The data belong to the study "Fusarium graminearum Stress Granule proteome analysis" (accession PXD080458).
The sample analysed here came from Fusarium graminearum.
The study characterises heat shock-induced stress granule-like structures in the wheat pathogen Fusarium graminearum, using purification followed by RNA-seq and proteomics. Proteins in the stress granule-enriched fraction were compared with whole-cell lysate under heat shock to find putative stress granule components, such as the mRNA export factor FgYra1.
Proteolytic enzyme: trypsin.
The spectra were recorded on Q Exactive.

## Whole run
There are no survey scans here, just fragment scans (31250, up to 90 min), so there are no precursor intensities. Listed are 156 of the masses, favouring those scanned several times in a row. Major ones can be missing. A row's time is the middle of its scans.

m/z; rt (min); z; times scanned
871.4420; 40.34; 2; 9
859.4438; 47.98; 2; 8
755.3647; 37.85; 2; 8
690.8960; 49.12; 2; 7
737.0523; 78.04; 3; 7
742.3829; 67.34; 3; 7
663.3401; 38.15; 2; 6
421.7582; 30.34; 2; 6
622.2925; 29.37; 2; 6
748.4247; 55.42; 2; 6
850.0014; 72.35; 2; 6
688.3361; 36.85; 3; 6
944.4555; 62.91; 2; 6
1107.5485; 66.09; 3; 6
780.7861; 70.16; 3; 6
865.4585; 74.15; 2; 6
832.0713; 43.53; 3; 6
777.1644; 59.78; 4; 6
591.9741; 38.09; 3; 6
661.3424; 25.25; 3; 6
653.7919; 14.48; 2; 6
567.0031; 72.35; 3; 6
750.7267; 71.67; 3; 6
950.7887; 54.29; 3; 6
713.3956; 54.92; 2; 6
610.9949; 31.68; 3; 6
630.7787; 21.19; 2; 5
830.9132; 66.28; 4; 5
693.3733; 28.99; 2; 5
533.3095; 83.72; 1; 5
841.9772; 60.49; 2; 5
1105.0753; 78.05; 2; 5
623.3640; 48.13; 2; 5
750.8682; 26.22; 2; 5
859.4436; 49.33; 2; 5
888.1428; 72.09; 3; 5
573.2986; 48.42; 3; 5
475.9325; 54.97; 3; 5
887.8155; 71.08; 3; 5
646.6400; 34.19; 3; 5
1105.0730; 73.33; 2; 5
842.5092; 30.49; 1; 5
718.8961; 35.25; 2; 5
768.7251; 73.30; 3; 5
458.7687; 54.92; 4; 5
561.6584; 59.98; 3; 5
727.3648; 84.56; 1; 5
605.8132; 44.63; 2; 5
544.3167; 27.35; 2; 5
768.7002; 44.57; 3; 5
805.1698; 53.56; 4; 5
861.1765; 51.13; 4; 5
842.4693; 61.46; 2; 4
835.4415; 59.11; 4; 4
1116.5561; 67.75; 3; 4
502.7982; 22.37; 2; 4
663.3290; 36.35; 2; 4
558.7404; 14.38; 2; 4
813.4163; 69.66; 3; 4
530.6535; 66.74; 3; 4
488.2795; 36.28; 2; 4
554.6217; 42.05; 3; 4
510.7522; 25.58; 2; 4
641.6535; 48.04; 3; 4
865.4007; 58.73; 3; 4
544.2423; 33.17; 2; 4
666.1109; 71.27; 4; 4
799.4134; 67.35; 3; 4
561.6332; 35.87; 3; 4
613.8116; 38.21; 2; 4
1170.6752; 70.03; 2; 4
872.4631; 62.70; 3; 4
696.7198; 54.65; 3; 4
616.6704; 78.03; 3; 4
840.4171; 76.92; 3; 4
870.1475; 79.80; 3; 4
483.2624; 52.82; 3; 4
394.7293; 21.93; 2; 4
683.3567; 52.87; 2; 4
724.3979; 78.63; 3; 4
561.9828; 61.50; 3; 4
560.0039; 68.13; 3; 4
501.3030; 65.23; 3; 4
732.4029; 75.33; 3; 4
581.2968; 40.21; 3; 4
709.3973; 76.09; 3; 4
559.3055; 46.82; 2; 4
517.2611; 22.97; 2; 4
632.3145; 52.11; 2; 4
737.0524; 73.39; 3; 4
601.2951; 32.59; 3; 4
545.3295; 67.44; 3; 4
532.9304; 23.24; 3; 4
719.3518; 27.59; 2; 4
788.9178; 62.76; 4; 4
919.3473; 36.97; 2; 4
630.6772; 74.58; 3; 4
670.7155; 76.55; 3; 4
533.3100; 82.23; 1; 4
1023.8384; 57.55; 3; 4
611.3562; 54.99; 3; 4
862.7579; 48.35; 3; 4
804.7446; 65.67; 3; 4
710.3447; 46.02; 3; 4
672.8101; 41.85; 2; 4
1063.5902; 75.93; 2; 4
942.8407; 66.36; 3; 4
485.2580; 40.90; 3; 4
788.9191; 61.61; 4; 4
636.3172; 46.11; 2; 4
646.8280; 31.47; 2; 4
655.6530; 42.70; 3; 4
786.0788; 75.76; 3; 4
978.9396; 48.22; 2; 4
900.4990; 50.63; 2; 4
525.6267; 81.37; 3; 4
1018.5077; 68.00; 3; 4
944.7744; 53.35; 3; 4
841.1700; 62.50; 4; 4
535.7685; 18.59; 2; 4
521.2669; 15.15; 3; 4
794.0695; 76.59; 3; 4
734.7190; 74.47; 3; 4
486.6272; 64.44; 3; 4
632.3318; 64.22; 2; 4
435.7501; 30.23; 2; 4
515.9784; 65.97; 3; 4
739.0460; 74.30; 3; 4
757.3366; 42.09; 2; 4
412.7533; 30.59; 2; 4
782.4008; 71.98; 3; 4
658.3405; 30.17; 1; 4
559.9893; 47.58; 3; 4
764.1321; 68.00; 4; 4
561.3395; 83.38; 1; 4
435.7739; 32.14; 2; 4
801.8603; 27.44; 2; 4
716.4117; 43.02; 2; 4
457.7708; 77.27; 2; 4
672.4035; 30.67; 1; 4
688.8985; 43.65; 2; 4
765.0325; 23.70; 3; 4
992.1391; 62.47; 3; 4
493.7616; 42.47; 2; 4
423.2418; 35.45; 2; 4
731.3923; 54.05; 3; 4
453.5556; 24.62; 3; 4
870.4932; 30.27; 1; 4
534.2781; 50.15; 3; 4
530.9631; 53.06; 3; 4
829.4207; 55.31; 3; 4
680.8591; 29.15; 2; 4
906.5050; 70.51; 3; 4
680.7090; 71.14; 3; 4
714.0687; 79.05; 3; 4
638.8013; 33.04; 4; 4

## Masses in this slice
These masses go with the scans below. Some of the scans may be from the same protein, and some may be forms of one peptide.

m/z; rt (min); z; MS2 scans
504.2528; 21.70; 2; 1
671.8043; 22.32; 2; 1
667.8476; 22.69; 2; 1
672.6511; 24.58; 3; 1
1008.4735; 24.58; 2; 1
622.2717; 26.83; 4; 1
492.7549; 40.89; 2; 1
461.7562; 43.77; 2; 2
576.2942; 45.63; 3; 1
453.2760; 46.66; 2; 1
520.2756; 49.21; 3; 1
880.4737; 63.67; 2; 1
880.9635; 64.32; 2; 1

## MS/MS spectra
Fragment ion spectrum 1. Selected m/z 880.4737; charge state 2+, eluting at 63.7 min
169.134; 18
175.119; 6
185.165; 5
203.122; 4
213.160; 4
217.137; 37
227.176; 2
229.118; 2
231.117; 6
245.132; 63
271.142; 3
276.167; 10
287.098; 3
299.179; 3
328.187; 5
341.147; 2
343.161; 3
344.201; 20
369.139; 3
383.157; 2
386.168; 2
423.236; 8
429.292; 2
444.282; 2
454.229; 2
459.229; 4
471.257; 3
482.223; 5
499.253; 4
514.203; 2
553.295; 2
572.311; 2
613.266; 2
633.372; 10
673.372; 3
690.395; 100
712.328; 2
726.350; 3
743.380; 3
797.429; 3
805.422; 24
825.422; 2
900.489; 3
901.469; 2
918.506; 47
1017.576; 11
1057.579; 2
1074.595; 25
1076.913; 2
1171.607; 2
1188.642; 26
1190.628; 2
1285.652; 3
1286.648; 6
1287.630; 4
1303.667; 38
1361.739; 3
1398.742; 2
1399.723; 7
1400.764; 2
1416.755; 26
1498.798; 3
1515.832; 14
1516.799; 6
Rank 1: IMVLDNGVLDGPLFTR, confident, 99%
Source protein: Translation initiation factor 3 C-terminal domain-containing protein (FUG_LOCUS237187, A0A2H3GR28, Gibberella zeae)
Ions assigned:
ion	m/z
y1	175.119
VL-CO internal	185.165
MV-CO internal	203.122
VL internal	213.160
a2	217.137
LD internal	229.118
MV internal	231.117
b2	245.132
NGV internal	271.142
y2	276.167
DNG internal	287.098
VLD internal	328.187
LDN internal	343.161
b3	344.201
DNGV internal	386.168
y3	423.236
MVLD internal	459.229
b5	572.311
y5	633.372
y6-NH3	673.372
y6	690.395
b7-NH3	726.350
b7	743.380
y7	805.422
b8-NH3	825.422
y8-H2O	900.489
y8	918.506
y9	1017.576
y10-NH3	1057.579
y10	1074.595
y11-NH3	1171.607
y11	1188.642
y12-H2O	1285.652
y12-NH3	1286.648
y12	1303.667
y13-H2O	1398.742
y13-NH3	1399.723
y13	1416.755
y14-NH3	1498.798
y14	1515.832

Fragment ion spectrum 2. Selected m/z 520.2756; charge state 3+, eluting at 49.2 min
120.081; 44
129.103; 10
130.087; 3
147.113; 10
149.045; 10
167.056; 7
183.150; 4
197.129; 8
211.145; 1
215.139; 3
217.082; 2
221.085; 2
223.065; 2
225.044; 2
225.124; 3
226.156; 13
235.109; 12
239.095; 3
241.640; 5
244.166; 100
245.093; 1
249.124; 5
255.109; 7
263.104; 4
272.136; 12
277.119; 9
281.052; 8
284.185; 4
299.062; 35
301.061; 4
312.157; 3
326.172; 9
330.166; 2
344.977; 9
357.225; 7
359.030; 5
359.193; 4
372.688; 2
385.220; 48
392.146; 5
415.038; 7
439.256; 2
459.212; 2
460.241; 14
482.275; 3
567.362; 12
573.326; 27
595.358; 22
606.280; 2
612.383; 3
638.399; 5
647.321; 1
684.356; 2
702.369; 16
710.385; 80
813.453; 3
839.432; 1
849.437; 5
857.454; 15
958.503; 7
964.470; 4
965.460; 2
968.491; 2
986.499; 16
Rank 1: DRLPIDFEITDPK, confident, 99%
Source protein: Translation initiation factor 3 C-terminal domain-containing protein (FUG_LOCUS237187, A0A2H3GR28, Gibberella zeae)
Ions assigned:
ion	m/z
F immonium	120.081
y1-H2O	129.103
y1-NH3	130.087
y1	147.113
LP-CO internal	183.150
IT-H2O internal	197.129
LP internal	211.145
IT internal	215.139
TD internal	217.082
y2-H2O	226.156
DF-CO internal	235.109
b4^2	241.640
y2	244.166
FE-CO internal	249.124
b2-NH3	255.109
DF internal	263.104
b2	272.136
FE internal	277.119
ITD-H2O internal	312.157
PID internal	326.172
ITD internal	330.166
a3	357.225
y3	359.193
b3	385.220
DFE internal	392.146
LPID internal	439.256
EITD internal	459.212
y4	460.241
b4	482.275
a5	567.362
y5	573.326
b5	595.358
y6-H2O	684.356
y6	702.369
b6	710.385
y7	849.437
b7	857.454
a8	958.503
y8	964.470
b8-H2O	968.491
b8	986.499

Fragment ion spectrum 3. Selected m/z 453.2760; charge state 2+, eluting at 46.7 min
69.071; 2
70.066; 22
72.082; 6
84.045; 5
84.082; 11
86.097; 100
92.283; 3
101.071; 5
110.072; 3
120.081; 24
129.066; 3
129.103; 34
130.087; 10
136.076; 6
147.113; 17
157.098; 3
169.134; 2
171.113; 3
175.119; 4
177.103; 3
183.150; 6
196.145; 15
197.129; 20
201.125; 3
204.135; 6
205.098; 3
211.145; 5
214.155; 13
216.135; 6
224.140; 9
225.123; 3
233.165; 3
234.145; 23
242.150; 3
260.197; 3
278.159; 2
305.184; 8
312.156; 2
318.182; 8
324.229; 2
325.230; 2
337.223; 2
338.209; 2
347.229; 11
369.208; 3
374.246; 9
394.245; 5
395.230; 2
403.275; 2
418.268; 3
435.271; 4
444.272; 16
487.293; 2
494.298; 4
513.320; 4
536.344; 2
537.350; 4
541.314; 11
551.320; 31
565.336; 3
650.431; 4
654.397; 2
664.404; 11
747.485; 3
Rank 1: QLIGFLSK, confident, 99%
Source protein: Translation initiation factor 3 C-terminal domain-containing protein (FUG_LOCUS237187, A0A2H3GR28, Gibberella zeae)
Ions assigned:
ion	m/z
Q-NH3 immonium	84.045
K-NH3 immonium	84.082
L/I immonium	86.097
a1	101.071
F immonium	120.081
y1-H2O	129.103
y1-NH3	130.087
y1	147.113
IG internal	171.113
GF-CO internal	177.103
LS internal	201.125
GF internal	205.098
a2	214.155
y2-H2O	216.135
b2-H2O	224.140
b2-NH3	225.123
y2	234.145
b2	242.150
IGF internal	318.182
b3-H2O	337.223
b3-NH3	338.209
y3	347.229
b4-H2O	394.245
b4-NH3	395.230
precursor-H2O^2	444.272
y4	494.298
b5-H2O	541.314
y5	551.320
b6-H2O	654.397
y6	664.404

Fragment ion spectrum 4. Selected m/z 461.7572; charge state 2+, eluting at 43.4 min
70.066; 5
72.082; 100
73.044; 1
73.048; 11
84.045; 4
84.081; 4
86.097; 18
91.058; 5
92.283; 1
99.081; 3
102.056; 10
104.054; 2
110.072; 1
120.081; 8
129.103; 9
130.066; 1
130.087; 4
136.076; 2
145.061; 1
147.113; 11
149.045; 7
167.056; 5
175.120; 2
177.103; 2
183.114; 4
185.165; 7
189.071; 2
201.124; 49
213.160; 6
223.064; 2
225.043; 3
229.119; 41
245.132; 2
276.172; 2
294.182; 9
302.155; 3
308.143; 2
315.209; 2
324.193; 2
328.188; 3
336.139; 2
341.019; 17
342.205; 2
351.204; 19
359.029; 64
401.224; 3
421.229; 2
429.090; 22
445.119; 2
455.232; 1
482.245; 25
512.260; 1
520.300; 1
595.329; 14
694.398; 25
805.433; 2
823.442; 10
Rank 1: VEVIMGFK, confident, 99%
Source protein: Translation initiation factor 3 C-terminal domain-containing protein (FUG_LOCUS237187, A0A2H3GR28, Gibberella zeae)
Ions assigned:
ion	m/z
V immonium	72.082
E-H2O immonium	84.045
K-NH3 immonium	84.081
L/I immonium	86.097
E immonium	102.056
M immonium	104.054
F immonium	120.081
y1-H2O	129.103
y1-NH3	130.087
y1	147.113
VI-CO internal	185.165
MG internal	189.071
a2	201.124
VI internal	213.160
b2	229.119
IM internal	245.132
y2-H2O	276.172
y2	294.182
IMG internal	302.155
EVI-H2O internal	324.193
b3	328.188
MGF internal	336.139
EVI internal	342.205
y3	351.204
VIMG internal	401.224
y4	482.245
y5	595.329
y6	694.398
y7-H2O	805.433
y7	823.442

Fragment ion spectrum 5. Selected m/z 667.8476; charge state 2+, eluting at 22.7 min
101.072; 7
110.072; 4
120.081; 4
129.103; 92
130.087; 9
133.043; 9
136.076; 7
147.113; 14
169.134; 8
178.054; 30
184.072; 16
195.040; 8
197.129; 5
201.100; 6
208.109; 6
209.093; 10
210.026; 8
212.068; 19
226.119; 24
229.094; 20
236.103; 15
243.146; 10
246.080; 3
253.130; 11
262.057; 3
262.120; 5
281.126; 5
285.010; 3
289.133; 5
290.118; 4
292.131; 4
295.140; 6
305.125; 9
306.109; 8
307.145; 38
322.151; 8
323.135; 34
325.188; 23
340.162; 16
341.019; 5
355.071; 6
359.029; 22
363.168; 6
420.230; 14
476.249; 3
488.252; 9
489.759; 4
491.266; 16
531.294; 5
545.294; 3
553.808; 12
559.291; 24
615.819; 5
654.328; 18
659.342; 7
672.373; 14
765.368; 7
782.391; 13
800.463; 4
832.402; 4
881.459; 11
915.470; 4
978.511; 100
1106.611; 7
Rank 1: NNKPVQYALC[Carbamidomethyl]K, confident, 99%
Source protein: Translation initiation factor 3 C-terminal domain-containing protein (FUG_LOCUS237187, A0A2H3GR28, Gibberella zeae)
Ions assigned:
ion	m/z
Q immonium	101.072
y1-H2O	129.103
y1-NH3	130.087
C(cam) immonium	133.043
Y immonium	136.076
y1	147.113
PV-CO internal	169.134
PV internal	197.129
a2	201.100
b2-NH3	212.068
b2	229.094
NK internal	243.146
y2-H2O	289.133
y2-NH3	290.118
QY internal	292.131
y2	307.145
PVQ internal	325.188
b3-NH3	340.162
QYA internal	363.168
y3	420.230
QYAL internal	476.249
PVQY internal	488.252
y8^2	489.759
y4	491.266
y9-NH3^2	545.294
y9^2	553.808
PVQYA internal	559.291
y5	654.328
precursor-NH3^2	659.342
PVQYAL internal	672.373
y6-NH3	765.368
y6	782.391
y7	881.459
b8	915.470
y8	978.511
y9	1106.611

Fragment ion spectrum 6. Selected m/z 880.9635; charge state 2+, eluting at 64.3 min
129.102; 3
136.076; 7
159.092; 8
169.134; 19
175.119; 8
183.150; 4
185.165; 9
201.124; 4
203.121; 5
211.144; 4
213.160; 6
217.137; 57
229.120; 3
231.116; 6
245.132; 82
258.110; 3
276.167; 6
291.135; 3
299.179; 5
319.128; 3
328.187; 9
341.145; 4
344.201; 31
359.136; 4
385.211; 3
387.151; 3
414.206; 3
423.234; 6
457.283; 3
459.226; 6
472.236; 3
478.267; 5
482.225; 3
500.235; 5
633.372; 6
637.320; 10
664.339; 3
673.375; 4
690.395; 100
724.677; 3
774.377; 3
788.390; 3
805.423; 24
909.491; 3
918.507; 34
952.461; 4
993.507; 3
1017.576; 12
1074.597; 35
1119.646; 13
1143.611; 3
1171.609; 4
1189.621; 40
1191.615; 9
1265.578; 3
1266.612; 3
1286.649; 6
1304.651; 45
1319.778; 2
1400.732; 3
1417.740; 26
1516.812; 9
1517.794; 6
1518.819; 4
Compared with scan 1, this peptide measures about 0.98 Da heavier. Shared peaks include scan 1's y2, y3, y5, y6, y7, y8, y9 and y10. Moved by the same mass: that scan's y11 to 1189.621, y12 to 1304.651, y13 to 1417.740, y14 to 1516.812.
Rank 1: IMVLDN[Deamidated]GVLDGPLFTR, confident, 99%
Source protein: Translation initiation factor 3 C-terminal domain-containing protein (FUG_LOCUS237187, A0A2H3GR28, Gibberella zeae)
Ions assigned:
ion	m/z
y1	175.119
PL-CO internal	183.150
VL-CO internal	185.165
LD-CO internal	201.124
MV-CO internal	203.121
PL internal	211.144
VL internal	213.160
a2	217.137
LD internal	229.120
MV internal	231.116
b2	245.132
y2	276.167
VLD internal	328.187
b3	344.201
N[Deamidated]GVL internal	385.211
DN[Deamidated]GV internal	387.151
y3	423.234
b4	457.283
MVLD internal	459.226
y5	633.372
y6-NH3	673.375
y6	690.395
y7-NH3	788.390
y7	805.423
y8	918.507
y9	1017.576
y10	1074.597
y11-H2O	1171.609
y11	1189.621
y12-H2O	1286.649
y12	1304.651
y13	1417.740
y14	1516.812

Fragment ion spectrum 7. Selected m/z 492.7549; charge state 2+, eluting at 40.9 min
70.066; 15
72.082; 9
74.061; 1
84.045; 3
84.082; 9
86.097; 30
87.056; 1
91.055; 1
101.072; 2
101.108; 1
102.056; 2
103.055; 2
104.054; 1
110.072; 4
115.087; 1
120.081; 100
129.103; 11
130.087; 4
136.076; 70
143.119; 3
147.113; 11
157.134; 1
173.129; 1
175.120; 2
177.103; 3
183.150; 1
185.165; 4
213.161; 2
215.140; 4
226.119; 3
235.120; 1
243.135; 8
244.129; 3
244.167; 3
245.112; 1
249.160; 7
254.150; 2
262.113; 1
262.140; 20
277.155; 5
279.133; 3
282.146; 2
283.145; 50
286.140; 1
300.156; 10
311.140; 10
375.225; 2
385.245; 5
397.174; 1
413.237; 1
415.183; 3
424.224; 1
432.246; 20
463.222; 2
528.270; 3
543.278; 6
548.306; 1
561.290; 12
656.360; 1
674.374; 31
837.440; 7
Rank 1: FYLEGIDK, confident, 99%
Source protein: Translation initiation factor 3 C-terminal domain-containing protein (FUG_LOCUS237187, A0A2H3GR28, Gibberella zeae)
Ions assigned:
ion	m/z
E-H2O immonium	84.045
K-NH3 immonium	84.082
L/I immonium	86.097
K immonium	101.108
E immonium	102.056
F immonium	120.081
y1-H2O	129.103
y1-NH3	130.087
Y immonium	136.076
y1	147.113
LE-CO internal	215.140
LE internal	243.135
y2-H2O	244.129
y2-NH3	245.112
YL-CO internal	249.160
y2	262.140
YL internal	277.155
LEG-H2O internal	282.146
a2	283.145
GID internal	286.140
LEG internal	300.156
b2	311.140
y3	375.225
EGID internal	415.183
b3	424.224
y4	432.246
YLEG internal	463.222
y5-H2O	543.278
y5	561.290
y6-H2O	656.360
y6	674.374
y7	837.440

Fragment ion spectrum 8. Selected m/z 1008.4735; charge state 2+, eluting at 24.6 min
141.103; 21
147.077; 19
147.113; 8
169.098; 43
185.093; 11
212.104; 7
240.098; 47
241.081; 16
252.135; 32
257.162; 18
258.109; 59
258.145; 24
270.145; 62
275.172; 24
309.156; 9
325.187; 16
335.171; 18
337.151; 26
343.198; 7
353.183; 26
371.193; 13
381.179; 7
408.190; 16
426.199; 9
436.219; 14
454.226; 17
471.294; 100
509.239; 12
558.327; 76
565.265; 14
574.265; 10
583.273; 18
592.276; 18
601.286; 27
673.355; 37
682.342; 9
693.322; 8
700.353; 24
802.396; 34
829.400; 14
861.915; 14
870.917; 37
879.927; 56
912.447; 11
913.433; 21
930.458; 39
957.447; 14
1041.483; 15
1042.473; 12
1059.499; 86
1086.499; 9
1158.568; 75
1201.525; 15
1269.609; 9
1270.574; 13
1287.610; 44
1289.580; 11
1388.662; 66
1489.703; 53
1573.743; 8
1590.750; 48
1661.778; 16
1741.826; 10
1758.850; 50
Rank 1: EQPATTTEVEQEDSPVQK, confident, 99%
Source protein: Translation initiation factor 3 C-terminal domain-containing protein (FUG_LOCUS237187, A0A2H3GR28, Gibberella zeae)
Ions assigned:
ion	m/z
PA-CO internal	141.103
y1	147.113
PA internal	169.098
SP internal	185.093
b2-H2O	240.098
b2-NH3	241.081
PAT-H2O internal	252.135
y2-H2O	257.162
b2	258.109
y2-NH3	258.145
PAT internal	270.145
y2	275.172
PVQ internal	325.187
b3-H2O	337.151
PATT internal	371.193
b4-H2O	408.190
b4	426.199
y4	471.294
b5-H2O	509.239
y5	558.327
PATTTE internal	601.286
y6	673.355
y7	802.396
y16-H2O^2	870.917
y16^2	879.927
y8-H2O	912.447
y8-NH3	913.433
y8	930.458
b9	957.447
y9-H2O	1041.483
y9-NH3	1042.473
y9	1059.499
b10	1086.499
y10	1158.568
y11-H2O	1269.609
y11-NH3	1270.574
y11	1287.610
y12	1388.662
y13	1489.703
y14	1590.750
y15	1661.778
y16-NH3	1741.826
y16	1758.850

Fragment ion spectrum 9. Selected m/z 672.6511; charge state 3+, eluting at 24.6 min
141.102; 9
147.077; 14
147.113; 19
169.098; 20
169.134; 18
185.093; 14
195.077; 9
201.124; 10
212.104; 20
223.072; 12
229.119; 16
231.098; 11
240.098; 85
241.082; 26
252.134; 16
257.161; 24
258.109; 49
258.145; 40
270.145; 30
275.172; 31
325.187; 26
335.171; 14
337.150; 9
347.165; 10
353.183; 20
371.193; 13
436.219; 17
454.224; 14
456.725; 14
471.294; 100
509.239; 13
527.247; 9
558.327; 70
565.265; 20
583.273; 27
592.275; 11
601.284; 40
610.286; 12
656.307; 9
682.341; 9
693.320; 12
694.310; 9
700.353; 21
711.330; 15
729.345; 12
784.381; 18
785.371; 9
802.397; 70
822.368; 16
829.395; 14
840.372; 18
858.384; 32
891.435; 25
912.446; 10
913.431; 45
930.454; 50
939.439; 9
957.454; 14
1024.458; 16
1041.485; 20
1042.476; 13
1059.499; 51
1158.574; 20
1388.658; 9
The same neutral mass as scan 8, at another charge and at about the same time. The peaks in common include scan 8's y2, y4, y5, y7, y8, y9, y10 and y12.
Rank 1: EQPATTTEVEQEDSPVQK, confident, 99%
Source protein: Translation initiation factor 3 C-terminal domain-containing protein (FUG_LOCUS237187, A0A2H3GR28, Gibberella zeae)
Ions assigned:
ion	m/z
PA-CO internal	141.102
y1	147.113
PA internal	169.098
SP internal	185.093
EV-CO internal	201.124
EV internal	229.119
TE internal	231.098
b2-H2O	240.098
b2-NH3	241.082
PAT-H2O internal	252.134
y2-H2O	257.161
b2	258.109
y2-NH3	258.145
PAT internal	270.145
y2	275.172
PVQ internal	325.187
b3-H2O	337.150
PATT internal	371.193
y8-H2O^2	456.725
y4	471.294
b5-H2O	509.239
b5	527.247
y5	558.327
PATTTE internal	601.284
b6-H2O	610.286
b7-H2O	711.330
b7	729.345
y7-H2O	784.381
y7-NH3	785.371
y7	802.397
b8-H2O	840.372
b8	858.384
y8-H2O	912.446
y8-NH3	913.431
y8	930.454
b9-H2O	939.439
b9	957.454
y9-H2O	1041.485
y9-NH3	1042.476
y9	1059.499
y10	1158.574
y12	1388.658

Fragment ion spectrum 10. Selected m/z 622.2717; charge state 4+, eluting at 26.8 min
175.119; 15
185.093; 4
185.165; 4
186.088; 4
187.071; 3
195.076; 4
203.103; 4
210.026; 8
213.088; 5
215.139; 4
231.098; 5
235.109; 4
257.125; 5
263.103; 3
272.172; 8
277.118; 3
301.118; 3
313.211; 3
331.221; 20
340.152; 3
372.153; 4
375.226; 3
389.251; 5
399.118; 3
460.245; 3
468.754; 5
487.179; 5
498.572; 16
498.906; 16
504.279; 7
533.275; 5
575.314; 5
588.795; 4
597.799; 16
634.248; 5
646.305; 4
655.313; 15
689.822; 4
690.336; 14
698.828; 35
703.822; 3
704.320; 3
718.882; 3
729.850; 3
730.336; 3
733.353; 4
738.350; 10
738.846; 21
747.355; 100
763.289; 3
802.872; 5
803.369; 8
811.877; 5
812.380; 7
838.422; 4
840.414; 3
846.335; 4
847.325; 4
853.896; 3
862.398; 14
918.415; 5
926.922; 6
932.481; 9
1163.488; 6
Rank 1: AGQDDFETEPSDEENKTFDRR, confident, 99%
Source protein: Translation initiation factor 3 C-terminal domain-containing protein (FUG_LOCUS237187, A0A2H3GR28, Gibberella zeae)
Ions assigned:
ion	m/z
y1	175.119
PS internal	185.093
GQ internal	186.088
ET-CO internal	203.103
ET-H2O internal	213.088
ET internal	231.098
DF-CO internal	235.109
b3	257.125
DF internal	263.103
FE internal	277.118
GQD internal	301.118
y2-H2O	313.211
y2	331.221
b4	372.153
y7-NH3^2	460.245
y7^2	468.754
b5	487.179
y12^3	498.572
y12^3+i	498.906
y8^2	533.275
y9-H2O^2	588.795
y9^2	597.799
b6	634.248
y10-H2O^2	646.305
y10^2	655.313
y11-H2O^2	689.822
y11^2	698.828
y12-H2O^2	738.350
y12-NH3^2	738.846
y12^2	747.355
b7	763.289
y13-H2O^2	802.872
y13-NH3^2	803.369
y13^2	811.877
y13^2+i	812.380
b8-H2O	846.335
y14^2	862.398
y15-NH3^2	918.415
y15^2	926.922

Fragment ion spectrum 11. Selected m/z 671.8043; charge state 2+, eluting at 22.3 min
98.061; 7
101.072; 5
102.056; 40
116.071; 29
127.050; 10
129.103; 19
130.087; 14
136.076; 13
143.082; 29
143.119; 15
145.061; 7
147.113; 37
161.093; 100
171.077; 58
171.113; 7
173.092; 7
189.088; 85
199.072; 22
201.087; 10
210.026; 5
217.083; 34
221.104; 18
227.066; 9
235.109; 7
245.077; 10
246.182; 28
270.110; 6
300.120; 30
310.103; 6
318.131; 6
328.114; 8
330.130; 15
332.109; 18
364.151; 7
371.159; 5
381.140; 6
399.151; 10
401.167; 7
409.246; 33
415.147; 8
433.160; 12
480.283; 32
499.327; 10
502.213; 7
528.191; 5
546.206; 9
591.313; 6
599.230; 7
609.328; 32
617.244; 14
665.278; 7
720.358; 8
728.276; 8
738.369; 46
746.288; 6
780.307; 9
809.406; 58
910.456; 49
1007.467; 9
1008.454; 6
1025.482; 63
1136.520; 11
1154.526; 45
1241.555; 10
Rank 1: TSEDTAEEAYVK, confident, 99%
Source protein: Translation initiation factor 3 C-terminal domain-containing protein (FUG_LOCUS237187, A0A2H3GR28, Gibberella zeae)
Ions assigned:
ion	m/z
E immonium	102.056
y1-H2O	129.103
y1-NH3	130.087
Y immonium	136.076
y1	147.113
a2	161.093
b2-H2O	171.077
TA internal	173.092
b2	189.088
SE-H2O internal	199.072
AE internal	201.087
SE internal	217.083
ED-H2O internal	227.066
AY internal	235.109
ED internal	245.077
y2	246.182
b3-H2O	300.120
b3	318.131
AEE internal	330.130
SED internal	332.109
EAY internal	364.151
AEEA internal	401.167
y3	409.246
b4-H2O	415.147
b4	433.160
y4	480.283
y5-H2O	591.313
y5	609.328
y6-H2O	720.358
y6	738.369
y7	809.406
y8	910.456
y9-H2O	1007.467
y9-NH3	1008.454
y9	1025.482
y10-H2O	1136.520
y10	1154.526
y11	1241.555

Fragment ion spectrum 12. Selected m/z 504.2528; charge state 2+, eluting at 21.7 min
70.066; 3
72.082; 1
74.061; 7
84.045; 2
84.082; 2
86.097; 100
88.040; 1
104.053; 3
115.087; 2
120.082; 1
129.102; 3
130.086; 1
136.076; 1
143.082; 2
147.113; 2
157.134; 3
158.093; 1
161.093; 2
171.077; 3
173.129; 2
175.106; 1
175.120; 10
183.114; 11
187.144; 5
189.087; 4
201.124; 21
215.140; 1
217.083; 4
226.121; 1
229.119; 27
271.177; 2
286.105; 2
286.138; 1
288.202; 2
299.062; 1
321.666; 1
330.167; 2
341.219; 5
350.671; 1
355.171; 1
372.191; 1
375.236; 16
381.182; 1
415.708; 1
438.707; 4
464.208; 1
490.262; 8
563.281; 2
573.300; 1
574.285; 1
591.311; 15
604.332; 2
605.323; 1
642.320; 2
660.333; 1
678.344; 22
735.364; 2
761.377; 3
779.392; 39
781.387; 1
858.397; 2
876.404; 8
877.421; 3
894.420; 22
Rank 1: IDTSTDSLR, confident, 99%
Source protein: Translation initiation factor 3 C-terminal domain-containing protein (FUG_LOCUS237187, A0A2H3GR28, Gibberella zeae)
Ions assigned:
ion	m/z
T immonium	74.061
L/I immonium	86.097
D immonium	88.040
y1-NH3	158.093
TS-CO internal	161.093
TS-H2O internal	171.077
y1	175.120
TS internal	189.087
a2	201.124
DT internal	217.083
b2	229.119
y2-NH3	271.177
y2	288.202
b3	330.167
y3	375.236
y8-H2O^2	438.707
y4	490.262
y5-H2O	573.300
y5-NH3	574.285
y5	591.311
y6-H2O	660.333
y6	678.344
y7-H2O	761.377
y7	779.392
y8-H2O	876.404
y8	894.420

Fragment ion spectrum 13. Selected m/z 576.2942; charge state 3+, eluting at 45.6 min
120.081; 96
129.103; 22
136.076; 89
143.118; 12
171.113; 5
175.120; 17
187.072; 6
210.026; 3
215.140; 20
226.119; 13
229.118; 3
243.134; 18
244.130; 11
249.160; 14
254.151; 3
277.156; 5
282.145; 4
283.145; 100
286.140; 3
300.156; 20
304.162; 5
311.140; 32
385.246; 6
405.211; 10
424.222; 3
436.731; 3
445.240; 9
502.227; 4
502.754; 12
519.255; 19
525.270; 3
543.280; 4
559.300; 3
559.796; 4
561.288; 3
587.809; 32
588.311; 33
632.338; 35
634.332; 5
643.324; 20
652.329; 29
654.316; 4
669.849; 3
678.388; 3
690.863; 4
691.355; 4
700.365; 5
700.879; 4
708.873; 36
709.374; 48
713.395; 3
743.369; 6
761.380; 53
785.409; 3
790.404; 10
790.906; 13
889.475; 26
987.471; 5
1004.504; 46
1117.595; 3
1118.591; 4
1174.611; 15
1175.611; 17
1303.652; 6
Compared with scan 7, the neutral mass is about 742.37 Da heavier. The peaks in common include that scan's b2 and b3. Moved by the same mass: scan 7's y1 to 889.475 (y7 here), y2 to 1004.504 (y8 here), y3 to 1117.595 (y9 here), y4 to 1174.611 (y10 here), y5 to 1303.652 (y11 here).
Rank 1: FYLEGIDKELNTER, confident, 99%
Source protein: Translation initiation factor 3 C-terminal domain-containing protein (FUG_LOCUS237187, A0A2H3GR28, Gibberella zeae)
Ions assigned:
ion	m/z
F immonium	120.081
Y immonium	136.076
GI-CO internal	143.118
GI internal	171.113
y1	175.120
EG internal	187.072
LE-CO internal	215.140
ID internal	229.118
LE internal	243.134
DK internal	244.130
YL-CO internal	249.160
YL internal	277.156
LEG-H2O internal	282.145
a2	283.145
GID internal	286.140
LEG internal	300.156
y2	304.162
b2	311.140
y3	405.211
b3	424.222
y7-NH3^2	436.731
y7^2	445.240
y4-NH3	502.227
y8^2	502.754
y4	519.255
y9^2	559.300
y10^2	587.809
y10^2+i	588.311
y5	632.338
y11-H2O^2	643.324
y11^2	652.329
y12-NH3^2	700.365
y12^2	708.873
y12^2+i	709.374
y6-H2O	743.369
y6	761.380
y13^2	790.404
y13^2+i	790.906
y7	889.475
y8-NH3	987.471
y8	1004.504
y9	1117.595
y9+i	1118.591
y10	1174.611
y10+i	1175.611
y11	1303.652

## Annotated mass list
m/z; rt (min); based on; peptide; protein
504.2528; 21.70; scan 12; IDTSTDSLR; Translation initiation factor 3 C-terminal domain-containing protein (A0A2H3GR28)
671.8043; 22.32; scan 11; TSEDTAEEAYVK; Translation initiation factor 3 C-terminal domain-containing protein (A0A2H3GR28)
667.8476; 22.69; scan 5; NNKPVQYALC[Carbamidomethyl]K; Translation initiation factor 3 C-terminal domain-containing protein (A0A2H3GR28)
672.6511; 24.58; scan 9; EQPATTTEVEQEDSPVQK; Translation initiation factor 3 C-terminal domain-containing protein (A0A2H3GR28)
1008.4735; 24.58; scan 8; EQPATTTEVEQEDSPVQK; Translation initiation factor 3 C-terminal domain-containing protein (A0A2H3GR28)
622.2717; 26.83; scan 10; AGQDDFETEPSDEENKTFDRR; Translation initiation factor 3 C-terminal domain-containing protein (A0A2H3GR28)
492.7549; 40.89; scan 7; FYLEGIDK; Translation initiation factor 3 C-terminal domain-containing protein (A0A2H3GR28)
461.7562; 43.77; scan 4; VEVIMGFK; Translation initiation factor 3 C-terminal domain-containing protein (A0A2H3GR28)
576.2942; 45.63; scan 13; FYLEGIDKELNTER; Translation initiation factor 3 C-terminal domain-containing protein (A0A2H3GR28)
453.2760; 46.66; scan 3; QLIGFLSK; Translation initiation factor 3 C-terminal domain-containing protein (A0A2H3GR28)
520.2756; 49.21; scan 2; DRLPIDFEITDPK; Translation initiation factor 3 C-terminal domain-containing protein (A0A2H3GR28)
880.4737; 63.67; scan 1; IMVLDNGVLDGPLFTR; Translation initiation factor 3 C-terminal domain-containing protein (A0A2H3GR28)
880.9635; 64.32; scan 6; IMVLDN[Deamidated]GVLDGPLFTR; Translation initiation factor 3 C-terminal domain-containing protein (A0A2H3GR28)

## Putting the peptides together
- Scans 1, 2, 3, 4, 5, 6, 7, 8, 9, 10, 11, 12 and 13: 11 peptides of Translation initiation factor 3 C-terminal domain-containing protein (FUG_LOCUS237187, A0A2H3GR28, Gibberella zeae). These scans cover residues 59-79, 92-120, 126-134, 146-156, 204-211, 215-222, 230-241, 267-280 and 287-304 of its 306 residues.